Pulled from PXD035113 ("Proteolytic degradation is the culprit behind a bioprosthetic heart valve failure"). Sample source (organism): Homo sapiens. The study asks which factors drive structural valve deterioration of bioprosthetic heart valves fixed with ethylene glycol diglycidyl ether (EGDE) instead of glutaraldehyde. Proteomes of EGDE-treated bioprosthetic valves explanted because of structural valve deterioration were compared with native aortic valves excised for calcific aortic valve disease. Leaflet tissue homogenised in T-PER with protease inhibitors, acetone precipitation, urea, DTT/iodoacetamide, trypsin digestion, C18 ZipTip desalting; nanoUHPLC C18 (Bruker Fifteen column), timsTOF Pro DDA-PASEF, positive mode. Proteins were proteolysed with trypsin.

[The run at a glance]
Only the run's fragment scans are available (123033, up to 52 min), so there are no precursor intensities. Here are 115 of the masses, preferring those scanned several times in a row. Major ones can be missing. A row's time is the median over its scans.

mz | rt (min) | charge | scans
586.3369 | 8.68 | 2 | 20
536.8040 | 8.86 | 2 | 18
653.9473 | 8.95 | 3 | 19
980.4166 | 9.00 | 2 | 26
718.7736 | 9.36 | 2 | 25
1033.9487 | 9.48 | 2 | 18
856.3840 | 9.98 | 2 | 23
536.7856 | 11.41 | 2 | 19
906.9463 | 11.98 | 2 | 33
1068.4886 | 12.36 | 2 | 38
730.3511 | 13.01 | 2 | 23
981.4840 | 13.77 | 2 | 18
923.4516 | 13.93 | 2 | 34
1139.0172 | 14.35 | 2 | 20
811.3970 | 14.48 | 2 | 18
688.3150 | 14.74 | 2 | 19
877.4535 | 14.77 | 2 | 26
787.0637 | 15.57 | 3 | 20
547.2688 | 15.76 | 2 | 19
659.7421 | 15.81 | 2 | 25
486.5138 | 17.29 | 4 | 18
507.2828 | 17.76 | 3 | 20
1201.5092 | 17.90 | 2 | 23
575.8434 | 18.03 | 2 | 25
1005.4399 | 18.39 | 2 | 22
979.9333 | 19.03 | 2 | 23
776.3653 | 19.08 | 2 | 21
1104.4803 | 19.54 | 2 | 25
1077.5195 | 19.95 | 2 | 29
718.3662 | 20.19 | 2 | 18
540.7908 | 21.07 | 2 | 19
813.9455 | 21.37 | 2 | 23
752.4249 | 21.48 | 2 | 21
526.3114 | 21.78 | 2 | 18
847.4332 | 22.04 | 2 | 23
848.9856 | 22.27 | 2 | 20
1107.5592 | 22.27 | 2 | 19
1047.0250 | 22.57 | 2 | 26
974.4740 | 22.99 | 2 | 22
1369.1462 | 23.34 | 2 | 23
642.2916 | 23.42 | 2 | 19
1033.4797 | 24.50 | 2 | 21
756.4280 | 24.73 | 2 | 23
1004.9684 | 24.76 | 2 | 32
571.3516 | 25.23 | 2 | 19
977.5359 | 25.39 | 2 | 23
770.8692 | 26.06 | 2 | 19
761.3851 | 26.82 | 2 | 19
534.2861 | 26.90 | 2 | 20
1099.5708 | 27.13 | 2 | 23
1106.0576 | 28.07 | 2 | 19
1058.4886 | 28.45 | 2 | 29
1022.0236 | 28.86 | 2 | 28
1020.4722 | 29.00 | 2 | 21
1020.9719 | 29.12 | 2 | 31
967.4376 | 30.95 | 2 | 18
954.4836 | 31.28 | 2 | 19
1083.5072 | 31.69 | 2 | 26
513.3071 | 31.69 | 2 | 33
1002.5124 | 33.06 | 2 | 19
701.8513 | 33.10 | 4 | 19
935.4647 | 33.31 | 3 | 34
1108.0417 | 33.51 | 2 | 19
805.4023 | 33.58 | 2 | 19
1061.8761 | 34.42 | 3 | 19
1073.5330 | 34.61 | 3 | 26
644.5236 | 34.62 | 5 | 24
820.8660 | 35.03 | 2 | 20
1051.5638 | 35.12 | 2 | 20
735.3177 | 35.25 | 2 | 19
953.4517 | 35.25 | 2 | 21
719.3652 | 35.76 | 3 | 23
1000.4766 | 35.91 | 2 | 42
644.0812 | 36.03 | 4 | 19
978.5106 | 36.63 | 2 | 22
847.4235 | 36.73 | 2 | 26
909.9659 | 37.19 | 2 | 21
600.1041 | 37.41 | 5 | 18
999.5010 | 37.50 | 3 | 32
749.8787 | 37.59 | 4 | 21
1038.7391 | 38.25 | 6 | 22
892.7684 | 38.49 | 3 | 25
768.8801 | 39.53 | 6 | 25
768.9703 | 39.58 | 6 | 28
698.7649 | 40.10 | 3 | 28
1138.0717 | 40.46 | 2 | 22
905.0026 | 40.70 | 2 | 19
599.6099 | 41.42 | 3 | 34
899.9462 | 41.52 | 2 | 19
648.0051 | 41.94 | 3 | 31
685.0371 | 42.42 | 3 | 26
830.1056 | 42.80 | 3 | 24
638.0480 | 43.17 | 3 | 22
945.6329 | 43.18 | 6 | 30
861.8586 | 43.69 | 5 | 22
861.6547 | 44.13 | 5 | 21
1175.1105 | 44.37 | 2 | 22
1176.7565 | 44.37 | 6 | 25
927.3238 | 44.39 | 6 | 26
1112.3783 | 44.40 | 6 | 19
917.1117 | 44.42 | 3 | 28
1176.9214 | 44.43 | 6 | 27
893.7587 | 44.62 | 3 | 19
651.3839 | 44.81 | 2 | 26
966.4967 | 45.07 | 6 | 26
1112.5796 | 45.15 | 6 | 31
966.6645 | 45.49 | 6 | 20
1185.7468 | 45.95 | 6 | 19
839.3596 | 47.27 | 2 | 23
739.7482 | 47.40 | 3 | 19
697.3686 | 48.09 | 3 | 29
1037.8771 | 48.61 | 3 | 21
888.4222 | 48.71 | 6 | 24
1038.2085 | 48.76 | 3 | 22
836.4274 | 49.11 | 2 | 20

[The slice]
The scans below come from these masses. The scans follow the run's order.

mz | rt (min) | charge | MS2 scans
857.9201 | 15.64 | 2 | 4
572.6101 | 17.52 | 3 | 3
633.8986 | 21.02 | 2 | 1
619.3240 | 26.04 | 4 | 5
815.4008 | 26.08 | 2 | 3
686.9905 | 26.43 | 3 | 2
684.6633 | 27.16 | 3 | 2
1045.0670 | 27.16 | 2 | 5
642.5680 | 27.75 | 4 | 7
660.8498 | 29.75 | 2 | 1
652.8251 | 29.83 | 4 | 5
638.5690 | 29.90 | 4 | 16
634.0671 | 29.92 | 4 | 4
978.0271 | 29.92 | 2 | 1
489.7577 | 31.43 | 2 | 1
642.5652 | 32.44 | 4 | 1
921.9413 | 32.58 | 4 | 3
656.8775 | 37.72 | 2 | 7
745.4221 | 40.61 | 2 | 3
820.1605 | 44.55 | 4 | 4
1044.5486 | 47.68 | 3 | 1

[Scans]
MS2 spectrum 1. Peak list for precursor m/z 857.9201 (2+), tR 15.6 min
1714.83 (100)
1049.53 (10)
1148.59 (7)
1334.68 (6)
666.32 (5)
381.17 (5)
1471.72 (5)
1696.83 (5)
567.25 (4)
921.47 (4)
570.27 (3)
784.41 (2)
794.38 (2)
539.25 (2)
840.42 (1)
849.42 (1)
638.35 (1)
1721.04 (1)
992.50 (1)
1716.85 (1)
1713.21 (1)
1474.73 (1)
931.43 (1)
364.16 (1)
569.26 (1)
Fragment ions: 381.17: b3 | 567.25: b4 | 570.27: y5 | 666.32: b5 | 784.41: y7 | 794.38: b7 | 921.47: y8 | 931.43: b8 | 992.50: y9 | 1049.53: y10 | 1148.59: y11 | 1334.68: y12 | 1471.72: y13 | 1714.83: p
Best hit: GWHWVGAHTLGHNSR (very strong, 99%)

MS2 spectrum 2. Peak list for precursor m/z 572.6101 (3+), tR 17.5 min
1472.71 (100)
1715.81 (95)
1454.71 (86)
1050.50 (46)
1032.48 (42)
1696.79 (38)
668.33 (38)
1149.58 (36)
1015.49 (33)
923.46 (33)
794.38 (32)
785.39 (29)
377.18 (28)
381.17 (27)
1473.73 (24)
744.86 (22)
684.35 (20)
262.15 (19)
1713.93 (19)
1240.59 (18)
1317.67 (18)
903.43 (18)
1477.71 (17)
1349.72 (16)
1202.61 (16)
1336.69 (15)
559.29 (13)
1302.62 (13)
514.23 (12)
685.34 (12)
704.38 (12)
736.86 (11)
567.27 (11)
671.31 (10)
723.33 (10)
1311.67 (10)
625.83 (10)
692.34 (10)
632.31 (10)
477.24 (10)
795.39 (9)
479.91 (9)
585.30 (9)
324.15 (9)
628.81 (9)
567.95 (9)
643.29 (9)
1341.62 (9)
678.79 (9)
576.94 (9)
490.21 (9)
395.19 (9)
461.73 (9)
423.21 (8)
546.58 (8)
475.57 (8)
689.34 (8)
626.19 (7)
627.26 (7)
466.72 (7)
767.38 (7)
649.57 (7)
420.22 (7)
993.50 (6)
Relative to scan 1, this peptide measures about 0.98 Da heavier. The peaks in common include that scan's b3 and b7. Moved by the same mass: scan 1's y7 to 785.39, y9 to 993.50, y10 to 1050.50, y11 to 1149.58, y13 to 1472.71.
Fragment ions: 262.15: y2 | 324.15: WH internal | 377.18: y3 | 381.17: b3 | 461.73: y8++ | 514.23: y4 | 668.33: y12++ | 684.35: y6 | 723.33: b6 | 736.86: y13++ | 767.38: y7-H2O | 785.39: y7 | 794.38: b7 | 993.50: y9 | 1032.48: b9 | 1050.50: y10 | 1149.58: y11 | 1317.67: y12-H2O | 1454.71: y13-H2O | 1472.71: y13 | 1715.81: p
Best hit: GWHWVGAHTLGHN(deam)SR (very strong, 99%)

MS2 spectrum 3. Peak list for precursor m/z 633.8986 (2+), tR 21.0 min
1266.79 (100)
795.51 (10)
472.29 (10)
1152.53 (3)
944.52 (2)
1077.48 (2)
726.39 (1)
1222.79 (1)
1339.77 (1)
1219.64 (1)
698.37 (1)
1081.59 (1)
Fragment ions: 472.29: y4 | 726.39: y6-NH3 | 795.51: b7 | 1266.79: p
Best hit: LIVVVRDPVTR (weak, 60%)

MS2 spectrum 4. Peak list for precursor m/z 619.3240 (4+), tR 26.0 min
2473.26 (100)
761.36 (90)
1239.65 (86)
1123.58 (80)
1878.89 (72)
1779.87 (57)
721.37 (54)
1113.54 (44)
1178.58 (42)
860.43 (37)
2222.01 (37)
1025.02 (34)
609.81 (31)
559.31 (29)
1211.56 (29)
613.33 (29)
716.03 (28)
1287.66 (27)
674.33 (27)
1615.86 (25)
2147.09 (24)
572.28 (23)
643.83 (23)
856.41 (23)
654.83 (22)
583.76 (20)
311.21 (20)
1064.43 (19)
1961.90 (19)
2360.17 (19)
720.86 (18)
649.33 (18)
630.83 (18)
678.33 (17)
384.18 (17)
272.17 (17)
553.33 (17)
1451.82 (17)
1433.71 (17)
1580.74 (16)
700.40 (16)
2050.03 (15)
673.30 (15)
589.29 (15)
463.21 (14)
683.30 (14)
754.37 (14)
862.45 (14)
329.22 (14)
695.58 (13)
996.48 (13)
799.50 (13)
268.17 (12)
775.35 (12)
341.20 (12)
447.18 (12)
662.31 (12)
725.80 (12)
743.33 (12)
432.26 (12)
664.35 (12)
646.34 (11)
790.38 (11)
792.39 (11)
Fragment ions: 268.17: LPG internal | 311.21: b3-H2O | 329.22: b3 | 559.31: y4 | 674.33: y5 | 716.03: y19+++ | 743.33: y6-H2O | 761.36: y6 | 790.38: y13++ | 860.43: y7 | 996.48: y17++ | 1025.02: y18++ | 1878.89: y16
Best hit: SKLPGIVAEGRDDLYVSDAFH(cam)K (very weak, 35%)

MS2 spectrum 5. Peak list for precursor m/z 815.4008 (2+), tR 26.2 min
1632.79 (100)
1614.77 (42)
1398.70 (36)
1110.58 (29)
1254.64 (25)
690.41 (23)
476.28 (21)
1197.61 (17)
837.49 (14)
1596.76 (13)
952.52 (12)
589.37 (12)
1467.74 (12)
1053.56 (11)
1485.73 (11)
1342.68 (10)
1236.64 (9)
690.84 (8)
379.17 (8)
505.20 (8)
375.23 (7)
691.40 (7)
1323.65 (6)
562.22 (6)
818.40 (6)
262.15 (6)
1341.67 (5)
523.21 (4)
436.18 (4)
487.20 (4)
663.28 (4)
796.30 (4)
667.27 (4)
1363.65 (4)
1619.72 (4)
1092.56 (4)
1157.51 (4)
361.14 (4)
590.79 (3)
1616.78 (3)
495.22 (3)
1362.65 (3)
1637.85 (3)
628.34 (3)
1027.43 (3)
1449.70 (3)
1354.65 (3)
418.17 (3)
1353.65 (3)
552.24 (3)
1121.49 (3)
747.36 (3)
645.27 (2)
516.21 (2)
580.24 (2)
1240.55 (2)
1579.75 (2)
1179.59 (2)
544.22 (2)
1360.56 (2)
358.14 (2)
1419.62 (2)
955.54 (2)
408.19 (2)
Fragment ions: 262.15: y2 | 375.23: y3 | 379.17: b4 | 476.28: y4 | 589.37: y5 | 690.41: y6
Best hit: FSGSTSGNTTTLTISR (strong, 90%)

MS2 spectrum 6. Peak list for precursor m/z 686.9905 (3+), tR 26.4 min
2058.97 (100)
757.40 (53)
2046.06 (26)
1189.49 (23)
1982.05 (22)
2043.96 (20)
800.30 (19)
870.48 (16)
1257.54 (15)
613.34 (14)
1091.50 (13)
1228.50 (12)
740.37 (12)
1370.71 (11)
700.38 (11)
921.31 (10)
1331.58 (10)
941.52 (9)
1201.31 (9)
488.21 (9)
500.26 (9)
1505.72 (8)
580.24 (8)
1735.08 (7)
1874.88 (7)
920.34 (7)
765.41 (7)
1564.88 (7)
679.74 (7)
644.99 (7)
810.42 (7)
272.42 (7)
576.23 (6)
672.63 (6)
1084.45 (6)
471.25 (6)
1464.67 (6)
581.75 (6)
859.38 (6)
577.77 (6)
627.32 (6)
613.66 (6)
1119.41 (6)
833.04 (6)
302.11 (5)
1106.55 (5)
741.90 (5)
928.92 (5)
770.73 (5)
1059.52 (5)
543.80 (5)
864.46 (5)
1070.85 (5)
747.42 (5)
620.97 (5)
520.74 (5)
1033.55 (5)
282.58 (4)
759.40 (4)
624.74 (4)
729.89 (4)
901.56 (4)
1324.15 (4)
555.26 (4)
Fragment ions: 700.38: y5 | 740.37: y6-NH3 | 757.40: y6 | 870.48: y7 | 928.92: y15++ | 941.52: y8
Best hit: MAEDWLDC(cam)PALGPGWK(cam)R (very weak, 35%)

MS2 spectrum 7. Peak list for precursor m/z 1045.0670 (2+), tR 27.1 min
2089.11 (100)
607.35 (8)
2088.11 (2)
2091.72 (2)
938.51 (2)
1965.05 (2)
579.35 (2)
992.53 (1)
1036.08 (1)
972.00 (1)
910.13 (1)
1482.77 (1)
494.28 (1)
Fragment ions: 494.28: b5 | 607.35: b6 | 972.00: b19++ | 1482.77: y14 | 2089.11: p
Best hit: TLAAHLPAEFTPAVHASLDK (weak, 60%)

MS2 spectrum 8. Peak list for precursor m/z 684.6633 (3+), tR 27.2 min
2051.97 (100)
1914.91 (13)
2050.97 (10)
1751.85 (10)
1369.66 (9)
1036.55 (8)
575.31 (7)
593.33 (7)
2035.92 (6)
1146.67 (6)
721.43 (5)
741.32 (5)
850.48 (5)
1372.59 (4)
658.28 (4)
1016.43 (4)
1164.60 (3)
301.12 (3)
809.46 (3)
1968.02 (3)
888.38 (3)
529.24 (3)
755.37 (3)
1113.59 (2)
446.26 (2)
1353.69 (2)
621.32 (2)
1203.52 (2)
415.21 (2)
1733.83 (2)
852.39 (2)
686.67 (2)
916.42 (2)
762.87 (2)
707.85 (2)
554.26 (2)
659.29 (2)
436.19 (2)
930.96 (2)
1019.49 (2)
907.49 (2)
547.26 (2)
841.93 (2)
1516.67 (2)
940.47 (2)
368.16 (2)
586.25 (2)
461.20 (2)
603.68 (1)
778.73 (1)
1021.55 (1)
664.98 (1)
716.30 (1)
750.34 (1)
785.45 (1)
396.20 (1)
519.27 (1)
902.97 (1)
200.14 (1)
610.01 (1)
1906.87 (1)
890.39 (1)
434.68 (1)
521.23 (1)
Fragment ions: 301.12: b2 | 396.20: b3-H2O | 446.26: y4 | 529.24: b4 | 575.31: y5-H2O | 593.33: y5 | 658.28: b5 | 721.43: y6 | 741.32: b6-H2O | 850.48: y7 | 888.38: b7 | 1016.43: b8 | 1036.55: y8 | 1164.60: y9 | 1733.83: y14-H2O | 1751.85: y14 | 1914.91: y15 | 2051.97: p
Best hit: HYLDETEQWEKFGLEK (very strong, 99%)

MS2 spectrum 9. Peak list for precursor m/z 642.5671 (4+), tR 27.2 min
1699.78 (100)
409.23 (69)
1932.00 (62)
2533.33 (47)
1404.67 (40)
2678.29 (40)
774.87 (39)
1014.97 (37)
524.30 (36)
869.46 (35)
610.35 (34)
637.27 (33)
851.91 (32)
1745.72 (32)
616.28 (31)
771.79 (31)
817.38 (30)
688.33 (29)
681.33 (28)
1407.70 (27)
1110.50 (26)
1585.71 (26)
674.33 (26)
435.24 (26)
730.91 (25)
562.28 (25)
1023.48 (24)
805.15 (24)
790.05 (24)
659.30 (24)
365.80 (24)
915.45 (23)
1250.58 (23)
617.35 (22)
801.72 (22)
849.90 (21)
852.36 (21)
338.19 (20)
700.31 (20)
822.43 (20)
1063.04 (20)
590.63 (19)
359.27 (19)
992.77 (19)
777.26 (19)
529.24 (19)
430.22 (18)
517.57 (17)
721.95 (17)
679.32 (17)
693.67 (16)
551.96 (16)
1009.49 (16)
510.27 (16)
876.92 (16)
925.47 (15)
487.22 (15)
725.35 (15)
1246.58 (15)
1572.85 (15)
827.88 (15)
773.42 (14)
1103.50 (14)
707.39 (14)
Fragment ions: 409.23: y3 | 435.24: y7++ | 529.24: b12+++ | 681.33: b5 | 849.90: b13++ | 869.46: y7 | 1014.97: b16-NH3++ | 1023.48: b16++ | 1585.71: b12
Best hit: FFTREPQDTYHYLP(ox)FSLPHR (very weak, 35%)

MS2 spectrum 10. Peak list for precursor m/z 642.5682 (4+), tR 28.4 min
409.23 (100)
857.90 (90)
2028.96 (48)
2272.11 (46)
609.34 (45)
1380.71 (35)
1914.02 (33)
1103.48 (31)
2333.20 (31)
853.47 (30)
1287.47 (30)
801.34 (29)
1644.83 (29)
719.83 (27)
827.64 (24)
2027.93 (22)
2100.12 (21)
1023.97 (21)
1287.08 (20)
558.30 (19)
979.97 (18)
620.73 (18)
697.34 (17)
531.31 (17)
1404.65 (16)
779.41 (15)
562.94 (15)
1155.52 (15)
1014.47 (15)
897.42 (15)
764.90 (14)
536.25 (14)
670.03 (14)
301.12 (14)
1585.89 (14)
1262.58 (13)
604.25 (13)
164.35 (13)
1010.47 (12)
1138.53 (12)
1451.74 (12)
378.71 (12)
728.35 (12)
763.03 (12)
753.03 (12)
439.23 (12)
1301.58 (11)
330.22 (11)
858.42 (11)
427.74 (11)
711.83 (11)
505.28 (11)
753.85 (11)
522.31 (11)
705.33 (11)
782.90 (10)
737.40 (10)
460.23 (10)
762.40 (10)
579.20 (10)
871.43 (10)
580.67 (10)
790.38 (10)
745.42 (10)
Fragment ions: no assignments
Best hit: unassigned

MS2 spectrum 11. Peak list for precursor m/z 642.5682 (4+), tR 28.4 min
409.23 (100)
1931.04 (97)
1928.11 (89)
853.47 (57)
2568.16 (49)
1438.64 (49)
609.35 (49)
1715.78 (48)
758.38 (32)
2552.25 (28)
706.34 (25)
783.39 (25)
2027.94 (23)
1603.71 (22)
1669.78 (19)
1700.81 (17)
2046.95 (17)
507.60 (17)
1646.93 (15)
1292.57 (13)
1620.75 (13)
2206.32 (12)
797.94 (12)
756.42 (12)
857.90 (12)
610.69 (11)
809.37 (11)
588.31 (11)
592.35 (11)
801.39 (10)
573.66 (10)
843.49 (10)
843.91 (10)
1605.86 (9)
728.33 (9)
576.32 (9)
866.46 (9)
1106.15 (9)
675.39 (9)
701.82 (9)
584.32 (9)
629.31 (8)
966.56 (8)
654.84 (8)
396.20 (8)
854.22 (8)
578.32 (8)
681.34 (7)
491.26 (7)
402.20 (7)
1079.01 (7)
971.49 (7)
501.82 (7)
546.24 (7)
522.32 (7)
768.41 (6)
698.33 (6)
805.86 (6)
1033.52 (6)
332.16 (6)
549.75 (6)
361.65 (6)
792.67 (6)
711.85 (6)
Fragment ions: 409.23: y3 | 522.32: y4 | 609.35: y5 | 681.34: b5 | 756.42: y6 | 758.38: y18+++ | 853.47: y7 | 857.90: b13++ | 966.56: y8 | 1438.64: b11 | 2027.94: b16-H2O
Best hit: FFTREP(ox)QDTYHYLPFSLPHR (very weak, 30%); FFTREPQDTYH(ox)YLPFSLPHR (very weak, 10%)

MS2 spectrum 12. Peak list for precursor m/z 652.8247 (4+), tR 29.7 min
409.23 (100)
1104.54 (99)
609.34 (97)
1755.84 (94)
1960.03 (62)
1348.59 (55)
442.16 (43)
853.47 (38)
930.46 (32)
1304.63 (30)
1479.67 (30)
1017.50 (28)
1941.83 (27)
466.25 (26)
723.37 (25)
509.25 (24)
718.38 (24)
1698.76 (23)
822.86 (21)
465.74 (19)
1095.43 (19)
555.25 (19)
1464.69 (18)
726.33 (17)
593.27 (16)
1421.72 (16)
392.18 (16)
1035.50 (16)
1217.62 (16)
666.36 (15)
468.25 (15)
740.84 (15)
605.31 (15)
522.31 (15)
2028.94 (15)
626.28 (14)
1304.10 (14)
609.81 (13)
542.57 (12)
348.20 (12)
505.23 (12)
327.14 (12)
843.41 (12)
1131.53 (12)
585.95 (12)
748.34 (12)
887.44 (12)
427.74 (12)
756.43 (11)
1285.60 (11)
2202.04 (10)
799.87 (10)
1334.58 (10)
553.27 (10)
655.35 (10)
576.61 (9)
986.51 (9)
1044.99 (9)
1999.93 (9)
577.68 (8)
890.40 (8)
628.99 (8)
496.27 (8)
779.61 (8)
Fragment ions: 409.23: y3 | 522.31: y4 | 585.95: b13+++ | 609.34: y5 | 756.43: y6 | 853.47: y7 | 887.44: y14++ | 1479.67: b11 | 1755.84: b13 | 1999.93: b15
Best hit: (cam)-FFTREPQDTYHYLPFSLPHR (very weak, 35%)

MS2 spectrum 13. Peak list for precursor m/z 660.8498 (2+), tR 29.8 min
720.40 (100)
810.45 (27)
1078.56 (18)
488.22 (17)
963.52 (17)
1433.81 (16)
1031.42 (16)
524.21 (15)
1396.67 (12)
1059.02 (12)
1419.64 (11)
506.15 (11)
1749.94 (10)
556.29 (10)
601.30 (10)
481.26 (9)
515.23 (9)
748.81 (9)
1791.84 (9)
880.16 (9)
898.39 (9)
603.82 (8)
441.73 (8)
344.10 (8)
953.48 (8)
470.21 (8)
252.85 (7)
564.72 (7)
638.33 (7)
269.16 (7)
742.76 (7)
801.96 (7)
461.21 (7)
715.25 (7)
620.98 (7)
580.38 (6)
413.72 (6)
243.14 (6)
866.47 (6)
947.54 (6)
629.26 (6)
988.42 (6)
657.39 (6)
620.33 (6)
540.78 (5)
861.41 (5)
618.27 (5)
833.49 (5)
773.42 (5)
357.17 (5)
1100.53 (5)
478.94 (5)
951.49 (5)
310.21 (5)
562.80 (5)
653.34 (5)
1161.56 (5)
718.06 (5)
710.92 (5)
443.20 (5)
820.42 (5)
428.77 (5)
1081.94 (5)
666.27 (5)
Fragment ions: 243.14: b2 | 470.21: b4-H2O | 488.22: b4 | 601.30: b5 | 720.40: y6 | 833.49: y7 | 861.41: b7 | 947.54: y8 | 1078.56: y9
Best hit: LEMNIPYSVVR (very strong, 98%)

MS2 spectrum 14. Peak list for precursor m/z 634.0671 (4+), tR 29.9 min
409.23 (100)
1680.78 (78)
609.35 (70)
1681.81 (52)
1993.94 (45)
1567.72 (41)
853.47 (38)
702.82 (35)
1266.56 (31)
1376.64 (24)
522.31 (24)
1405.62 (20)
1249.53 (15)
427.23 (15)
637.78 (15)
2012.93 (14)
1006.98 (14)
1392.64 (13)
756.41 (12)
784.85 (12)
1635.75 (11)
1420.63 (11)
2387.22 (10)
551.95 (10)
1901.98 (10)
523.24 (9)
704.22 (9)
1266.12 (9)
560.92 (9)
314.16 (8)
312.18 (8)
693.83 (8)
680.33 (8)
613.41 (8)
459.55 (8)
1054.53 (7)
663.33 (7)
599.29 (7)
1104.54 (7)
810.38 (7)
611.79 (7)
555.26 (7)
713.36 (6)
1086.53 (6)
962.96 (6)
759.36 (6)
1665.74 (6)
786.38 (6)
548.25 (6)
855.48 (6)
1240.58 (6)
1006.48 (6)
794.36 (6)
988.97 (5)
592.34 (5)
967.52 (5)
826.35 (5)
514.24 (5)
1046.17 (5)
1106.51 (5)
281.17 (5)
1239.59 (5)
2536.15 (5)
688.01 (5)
Fragment ions: 312.18: y2 | 409.23: y3 | 427.23: y7++ | 522.31: y4 | 523.24: b12+++ | 560.92: b13+++ | 609.35: y5 | 663.33: b5 | 702.82: b11++ | 756.41: y6 | 853.47: y7 | 962.96: b15++ | 1006.48: b16++ | 1567.72: b12 | 1680.78: b13 | 1993.94: b16-H2O
Best hit: FFT(-h2o)REPQDTYHYLPFSLPHR (very weak, 20%); FFTRE(-h2o)PQDTYHYLPFSLPHR (very weak, 10%)

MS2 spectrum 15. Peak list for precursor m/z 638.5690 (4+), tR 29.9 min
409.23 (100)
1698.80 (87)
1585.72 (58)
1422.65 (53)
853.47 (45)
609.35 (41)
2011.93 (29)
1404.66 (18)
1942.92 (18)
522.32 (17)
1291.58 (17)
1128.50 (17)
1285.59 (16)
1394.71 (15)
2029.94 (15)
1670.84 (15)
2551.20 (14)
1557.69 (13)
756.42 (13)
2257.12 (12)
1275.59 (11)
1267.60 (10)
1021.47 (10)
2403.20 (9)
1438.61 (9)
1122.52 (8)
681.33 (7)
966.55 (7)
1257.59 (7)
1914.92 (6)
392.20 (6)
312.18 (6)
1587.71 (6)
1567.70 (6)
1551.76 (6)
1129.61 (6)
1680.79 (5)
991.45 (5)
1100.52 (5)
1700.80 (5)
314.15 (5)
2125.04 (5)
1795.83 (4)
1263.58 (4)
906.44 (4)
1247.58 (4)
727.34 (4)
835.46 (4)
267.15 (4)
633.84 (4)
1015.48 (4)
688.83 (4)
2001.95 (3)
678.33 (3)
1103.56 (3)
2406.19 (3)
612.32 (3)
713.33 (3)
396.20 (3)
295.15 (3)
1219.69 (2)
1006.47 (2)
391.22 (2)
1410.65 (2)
Fragment ions: 267.15: a2 | 295.15: b2 | 312.18: y2 | 391.22: y3-H2O | 392.20: y3-NH3 | 409.23: y3 | 522.32: y4 | 609.35: y5 | 633.84: y10++ | 681.33: b5 | 756.42: y6 | 835.46: y7-H2O | 853.47: y7 | 906.44: b7 | 966.55: y8 | 1006.47: b16-H2O++ | 1015.48: b16++ | 1021.47: b8 | 1122.52: b9 | 1129.61: y9 | 1257.59: a10 | 1285.59: b10 | 1422.65: b11 | 1567.70: b12-H2O | 1585.72: b12 | 1680.79: b13-H2O | 1698.80: b13 | 1795.83: b14 | 1914.92: a15 | 1942.92: b15 | 2001.95: a16 | 2011.93: b16-H2O | 2029.94: b16 | 2125.04: b17-H2O | 2257.12: y18
Best hit: FFTREPQDTYHYLPFSLPHR (very strong, 99%)

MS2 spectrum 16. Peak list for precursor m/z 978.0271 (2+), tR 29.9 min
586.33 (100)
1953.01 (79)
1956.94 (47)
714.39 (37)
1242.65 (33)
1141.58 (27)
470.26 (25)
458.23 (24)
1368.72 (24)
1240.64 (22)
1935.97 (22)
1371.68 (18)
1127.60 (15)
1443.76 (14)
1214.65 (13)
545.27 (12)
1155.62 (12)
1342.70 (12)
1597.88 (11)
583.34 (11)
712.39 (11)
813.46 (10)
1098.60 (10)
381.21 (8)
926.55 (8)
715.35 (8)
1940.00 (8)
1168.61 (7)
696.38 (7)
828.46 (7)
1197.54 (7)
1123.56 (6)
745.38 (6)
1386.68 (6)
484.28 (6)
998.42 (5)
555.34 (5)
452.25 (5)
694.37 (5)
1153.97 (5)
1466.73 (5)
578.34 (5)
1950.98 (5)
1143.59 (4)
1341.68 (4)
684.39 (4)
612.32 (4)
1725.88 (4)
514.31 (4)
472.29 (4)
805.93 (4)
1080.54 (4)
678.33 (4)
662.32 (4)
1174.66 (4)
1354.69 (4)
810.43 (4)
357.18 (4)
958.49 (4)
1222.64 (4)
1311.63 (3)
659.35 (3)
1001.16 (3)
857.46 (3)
Fragment ions: 381.21: b4-H2O | 458.23: y4 | 545.27: y5 | 745.38: y7 | 810.43: b8-H2O | 828.46: b8 | 1080.54: b11-NH3 | 1127.60: y11 | 1214.65: y12 | 1342.70: y13 | 1443.76: y14
Best hit: GEIVLTQSPATLSLSPGER (strong, 90%)

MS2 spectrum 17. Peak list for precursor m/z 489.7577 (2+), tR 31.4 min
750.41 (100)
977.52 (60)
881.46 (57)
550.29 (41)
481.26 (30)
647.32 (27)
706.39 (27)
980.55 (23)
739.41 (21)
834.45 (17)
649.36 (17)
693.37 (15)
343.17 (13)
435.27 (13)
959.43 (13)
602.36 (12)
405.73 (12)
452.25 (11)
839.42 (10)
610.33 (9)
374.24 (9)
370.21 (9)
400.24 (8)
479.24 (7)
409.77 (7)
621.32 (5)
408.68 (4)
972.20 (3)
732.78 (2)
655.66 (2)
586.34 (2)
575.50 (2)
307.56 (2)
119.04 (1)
Fragment ions: 435.27: y3 | 550.29: y4 | 649.36: y5 | 750.41: y6 | 881.46: y7
Best hit: PMTVDFIR (very strong, 99%)

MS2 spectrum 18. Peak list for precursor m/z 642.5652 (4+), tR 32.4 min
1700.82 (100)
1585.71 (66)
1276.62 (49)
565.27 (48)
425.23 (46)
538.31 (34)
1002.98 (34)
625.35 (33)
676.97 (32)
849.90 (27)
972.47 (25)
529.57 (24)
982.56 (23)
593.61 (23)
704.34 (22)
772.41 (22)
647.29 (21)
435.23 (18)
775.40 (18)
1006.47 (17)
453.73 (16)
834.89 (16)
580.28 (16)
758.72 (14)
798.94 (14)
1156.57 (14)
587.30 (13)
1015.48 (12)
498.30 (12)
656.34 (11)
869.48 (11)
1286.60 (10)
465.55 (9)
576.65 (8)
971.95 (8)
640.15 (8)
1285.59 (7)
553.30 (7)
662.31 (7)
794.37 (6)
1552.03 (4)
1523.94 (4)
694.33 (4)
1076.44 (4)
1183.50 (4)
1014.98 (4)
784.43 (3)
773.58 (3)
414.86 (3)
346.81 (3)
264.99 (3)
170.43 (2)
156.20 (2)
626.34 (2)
Fragment ions: 425.23: y3 | 435.23: y7++ | 453.73: b7++ | 538.31: y4 | 772.41: y6 | 849.90: b13++ | 971.95: b15++ | 982.56: y8 | 1006.47: b16-H2O++ | 1015.48: b16++ | 1285.59: b10 | 1286.60: b10 iso1 | 1585.71: b12
Best hit: FFTREPQDTYHYLPFSLP(ox)HR (very weak, 30%); FFTREPQDTYHYLPFSLPH(ox)R (very weak, 10%)

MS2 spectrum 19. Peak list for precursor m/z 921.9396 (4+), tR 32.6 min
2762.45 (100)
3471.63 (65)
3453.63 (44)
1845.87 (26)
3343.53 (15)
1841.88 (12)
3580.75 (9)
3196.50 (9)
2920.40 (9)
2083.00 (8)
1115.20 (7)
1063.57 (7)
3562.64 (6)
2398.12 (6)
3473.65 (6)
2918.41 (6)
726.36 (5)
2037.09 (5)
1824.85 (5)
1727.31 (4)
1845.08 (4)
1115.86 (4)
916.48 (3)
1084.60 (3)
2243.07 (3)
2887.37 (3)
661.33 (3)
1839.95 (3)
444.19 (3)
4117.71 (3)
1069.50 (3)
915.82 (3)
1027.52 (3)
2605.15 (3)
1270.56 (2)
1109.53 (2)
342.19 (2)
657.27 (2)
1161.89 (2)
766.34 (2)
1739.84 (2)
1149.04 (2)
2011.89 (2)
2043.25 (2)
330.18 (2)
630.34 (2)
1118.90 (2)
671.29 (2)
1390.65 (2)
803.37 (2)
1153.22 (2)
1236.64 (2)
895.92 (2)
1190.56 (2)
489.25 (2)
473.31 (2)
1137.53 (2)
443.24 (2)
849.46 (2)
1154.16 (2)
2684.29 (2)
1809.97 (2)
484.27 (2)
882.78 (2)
Fragment ions: 473.31: y5 | 489.25: b4 | 766.34: b6 | 1063.57: y11 | 1115.20: y30+++ | 1137.53: b30+++ | 1149.04: y21++ | 1190.56: y22-H2O++ | 1270.56: b11-NH3 | 1727.31: y31-H2O++ | 1739.84: y16 | 2083.00: y19 | 2398.12: y22 | 2605.15: b22-NH3 | 3196.50: y29 | 3343.53: y30 | 3453.63: y31-H2O | 3471.63: y31
Best hit: NVQFNYPHTSVTDVTQNN(deam)FHNYFGGSEIVVAGK (weak, 50%); NVQFNYPHTSVTDVTQNNFHN(deam)YFGGSEIVVAGK (very weak, 30%); NVQFNYPHTSVTDVTQN(deam)NFHNYFGGSEIVVAGK (very weak, 5%)

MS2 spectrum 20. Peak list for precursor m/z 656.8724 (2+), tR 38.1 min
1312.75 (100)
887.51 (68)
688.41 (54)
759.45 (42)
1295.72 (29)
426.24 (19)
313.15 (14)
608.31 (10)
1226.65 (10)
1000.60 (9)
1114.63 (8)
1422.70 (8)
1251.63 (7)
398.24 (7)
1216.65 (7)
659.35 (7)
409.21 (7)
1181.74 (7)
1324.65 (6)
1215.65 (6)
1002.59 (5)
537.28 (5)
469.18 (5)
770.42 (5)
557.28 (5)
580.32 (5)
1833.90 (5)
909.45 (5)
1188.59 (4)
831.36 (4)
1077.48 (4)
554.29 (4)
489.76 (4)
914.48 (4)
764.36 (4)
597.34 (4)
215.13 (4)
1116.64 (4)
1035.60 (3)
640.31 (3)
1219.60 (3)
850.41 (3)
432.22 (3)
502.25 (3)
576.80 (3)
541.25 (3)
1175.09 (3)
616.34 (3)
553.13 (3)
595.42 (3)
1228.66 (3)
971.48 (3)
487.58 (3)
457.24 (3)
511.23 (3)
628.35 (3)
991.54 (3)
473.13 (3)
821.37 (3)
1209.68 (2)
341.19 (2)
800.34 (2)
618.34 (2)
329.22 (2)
Fragment ions: 313.15: b3 | 409.21: b4-NH3 | 426.24: b4 | 457.24: TNIQ internal | 554.29: b5 | 608.31: b6-NH3 | 688.41: y6 | 759.45: y7 | 887.51: y8 | 991.54: b10 | 1000.60: y9 | 1114.63: y10
Best hit: PTNIQAPAVVFR (very strong, 99%)

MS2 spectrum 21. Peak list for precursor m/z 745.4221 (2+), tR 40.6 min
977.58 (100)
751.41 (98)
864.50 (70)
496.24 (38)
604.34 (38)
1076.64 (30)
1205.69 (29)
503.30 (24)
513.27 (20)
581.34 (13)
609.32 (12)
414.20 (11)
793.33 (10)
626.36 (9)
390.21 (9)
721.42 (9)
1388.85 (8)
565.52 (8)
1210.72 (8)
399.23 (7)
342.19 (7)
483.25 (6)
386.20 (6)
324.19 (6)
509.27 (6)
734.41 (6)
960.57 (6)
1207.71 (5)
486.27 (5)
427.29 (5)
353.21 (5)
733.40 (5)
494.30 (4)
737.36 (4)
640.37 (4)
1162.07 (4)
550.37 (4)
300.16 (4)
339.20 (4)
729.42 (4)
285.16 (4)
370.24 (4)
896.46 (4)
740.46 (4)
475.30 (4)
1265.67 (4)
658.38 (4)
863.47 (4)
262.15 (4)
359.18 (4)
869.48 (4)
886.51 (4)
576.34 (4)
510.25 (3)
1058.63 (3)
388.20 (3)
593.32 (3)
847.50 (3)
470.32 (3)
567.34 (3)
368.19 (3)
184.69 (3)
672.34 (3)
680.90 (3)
Fragment ions: 262.15: y2 | 285.16: b3 | 386.20: a4 | 390.21: y3 | 414.20: b4 | 486.27: y4-NH3 | 496.24: b5-NH3 | 503.30: y4 | 513.27: b5 | 604.34: y5 | 609.32: b6-NH3 | 626.36: b6 | 721.42: b7-H2O | 733.40: y6-H2O | 751.41: y6 | 864.50: y7 | 869.48: b8-NH3 | 886.51: b8 | 977.58: y8 | 1058.63: y9-H2O | 1076.64: y9 | 1205.69: y10
Best hit: GNLEVLLFTIQSR (very strong, 99%)

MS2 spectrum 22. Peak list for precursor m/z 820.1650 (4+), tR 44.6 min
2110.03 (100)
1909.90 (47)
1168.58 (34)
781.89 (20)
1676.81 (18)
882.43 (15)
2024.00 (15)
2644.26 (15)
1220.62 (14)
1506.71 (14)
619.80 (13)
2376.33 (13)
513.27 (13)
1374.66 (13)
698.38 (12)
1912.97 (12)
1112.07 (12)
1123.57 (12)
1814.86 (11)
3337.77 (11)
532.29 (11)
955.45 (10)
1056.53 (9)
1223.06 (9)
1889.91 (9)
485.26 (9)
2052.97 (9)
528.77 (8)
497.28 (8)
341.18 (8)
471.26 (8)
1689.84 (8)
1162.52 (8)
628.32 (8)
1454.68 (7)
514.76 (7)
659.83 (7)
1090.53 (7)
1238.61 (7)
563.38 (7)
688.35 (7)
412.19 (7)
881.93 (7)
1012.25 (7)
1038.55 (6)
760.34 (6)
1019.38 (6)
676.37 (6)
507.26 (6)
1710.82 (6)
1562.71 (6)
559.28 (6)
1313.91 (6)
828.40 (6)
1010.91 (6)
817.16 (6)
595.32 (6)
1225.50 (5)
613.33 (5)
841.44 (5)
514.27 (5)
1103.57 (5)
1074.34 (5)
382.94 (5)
Fragment ions: 341.18: b6-NH3++ | 471.26: b4 | 559.28: y14+++ | 563.38: y4 | 619.80: b11-NH3++ | 628.32: b11++ | 698.38: b6 | 881.93: y15++ | 955.45: y16++ | 1103.57: y19-NH3++ | 1112.07: y19++ | 1168.58: b10 | 1238.61: b11-NH3 | 1374.66: y11 | 1562.71: y13 | 1909.90: y16 | 2110.03: y18
Best hit: NVKENIQDNISLFSLGMGFDVDYDFLKR (strong, 90%)

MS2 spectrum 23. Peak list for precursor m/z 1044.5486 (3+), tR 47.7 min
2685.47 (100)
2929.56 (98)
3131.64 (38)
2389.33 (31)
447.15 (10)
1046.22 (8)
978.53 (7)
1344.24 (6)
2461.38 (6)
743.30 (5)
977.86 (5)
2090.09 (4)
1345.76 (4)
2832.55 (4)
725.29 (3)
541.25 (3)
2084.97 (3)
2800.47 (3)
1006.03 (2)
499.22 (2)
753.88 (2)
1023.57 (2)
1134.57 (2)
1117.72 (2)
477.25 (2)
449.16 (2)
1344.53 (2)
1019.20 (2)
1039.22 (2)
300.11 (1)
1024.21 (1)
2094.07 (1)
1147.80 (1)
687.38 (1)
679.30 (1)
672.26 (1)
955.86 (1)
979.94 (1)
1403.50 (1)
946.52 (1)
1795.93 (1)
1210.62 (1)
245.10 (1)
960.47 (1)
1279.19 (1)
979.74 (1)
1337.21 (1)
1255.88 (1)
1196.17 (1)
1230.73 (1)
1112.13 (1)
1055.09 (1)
Fragment ions: 245.10: PM(ox) internal | 447.15: b4 | 672.26: b6 | 679.30: b7-CH4SO | 725.29: b7-H2O | 743.30: b7 | 2389.33: y21 | 2685.47: y24 | 2929.56: y26
Best hit: SDPM(ox)PQAPALWIETTAYALLHLLLHEGK (very weak, 35%); SDP(ox)MPQAPALWIETTAYALLHLLLHEGK (very weak, 25%)

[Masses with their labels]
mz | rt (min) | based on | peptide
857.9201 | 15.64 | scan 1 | GWHWVGAHTLGHNSR
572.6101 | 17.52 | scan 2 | GWHWVGAHTLGHN(deam)SR
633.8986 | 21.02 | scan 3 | LIVVVRDPVTR (uncertain)
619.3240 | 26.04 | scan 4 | SKLPGIVAEGRDDLYVSDAFH(cam)K (only a guess)
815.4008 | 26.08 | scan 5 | FSGSTSGNTTTLTISR
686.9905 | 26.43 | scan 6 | MAEDWLDC(cam)PALGPGWK(cam)R (only a guess)
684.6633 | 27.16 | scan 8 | HYLDETEQWEKFGLEK
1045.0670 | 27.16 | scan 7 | TLAAHLPAEFTPAVHASLDK (uncertain)
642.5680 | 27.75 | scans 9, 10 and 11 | FFTREPQDTYHYLP(ox)FSLPHR (only a guess)
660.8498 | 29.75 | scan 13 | LEMNIPYSVVR
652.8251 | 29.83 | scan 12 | (cam)-FFTREPQDTYHYLPFSLPHR (only a guess)
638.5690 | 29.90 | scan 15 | FFTREPQDTYHYLPFSLPHR
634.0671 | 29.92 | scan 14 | FFT(-h2o)REPQDTYHYLPFSLPHR (only a guess)
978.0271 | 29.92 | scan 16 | GEIVLTQSPATLSLSPGER
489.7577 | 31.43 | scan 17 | PMTVDFIR
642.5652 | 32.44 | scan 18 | FFTREPQDTYHYLPFSLP(ox)HR (only a guess)
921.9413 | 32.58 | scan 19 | NVQFNYPHTSVTDVTQNN(deam)FHNYFGGSEIVVAGK (site uncertain)
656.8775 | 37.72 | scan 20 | PTNIQAPAVVFR
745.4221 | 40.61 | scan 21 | GNLEVLLFTIQSR
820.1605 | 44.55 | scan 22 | NVKENIQDNISLFSLGMGFDVDYDFLKR
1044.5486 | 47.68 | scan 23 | SDPM(ox)PQAPALWIETTAYALLHLLLHEGK (only a guess)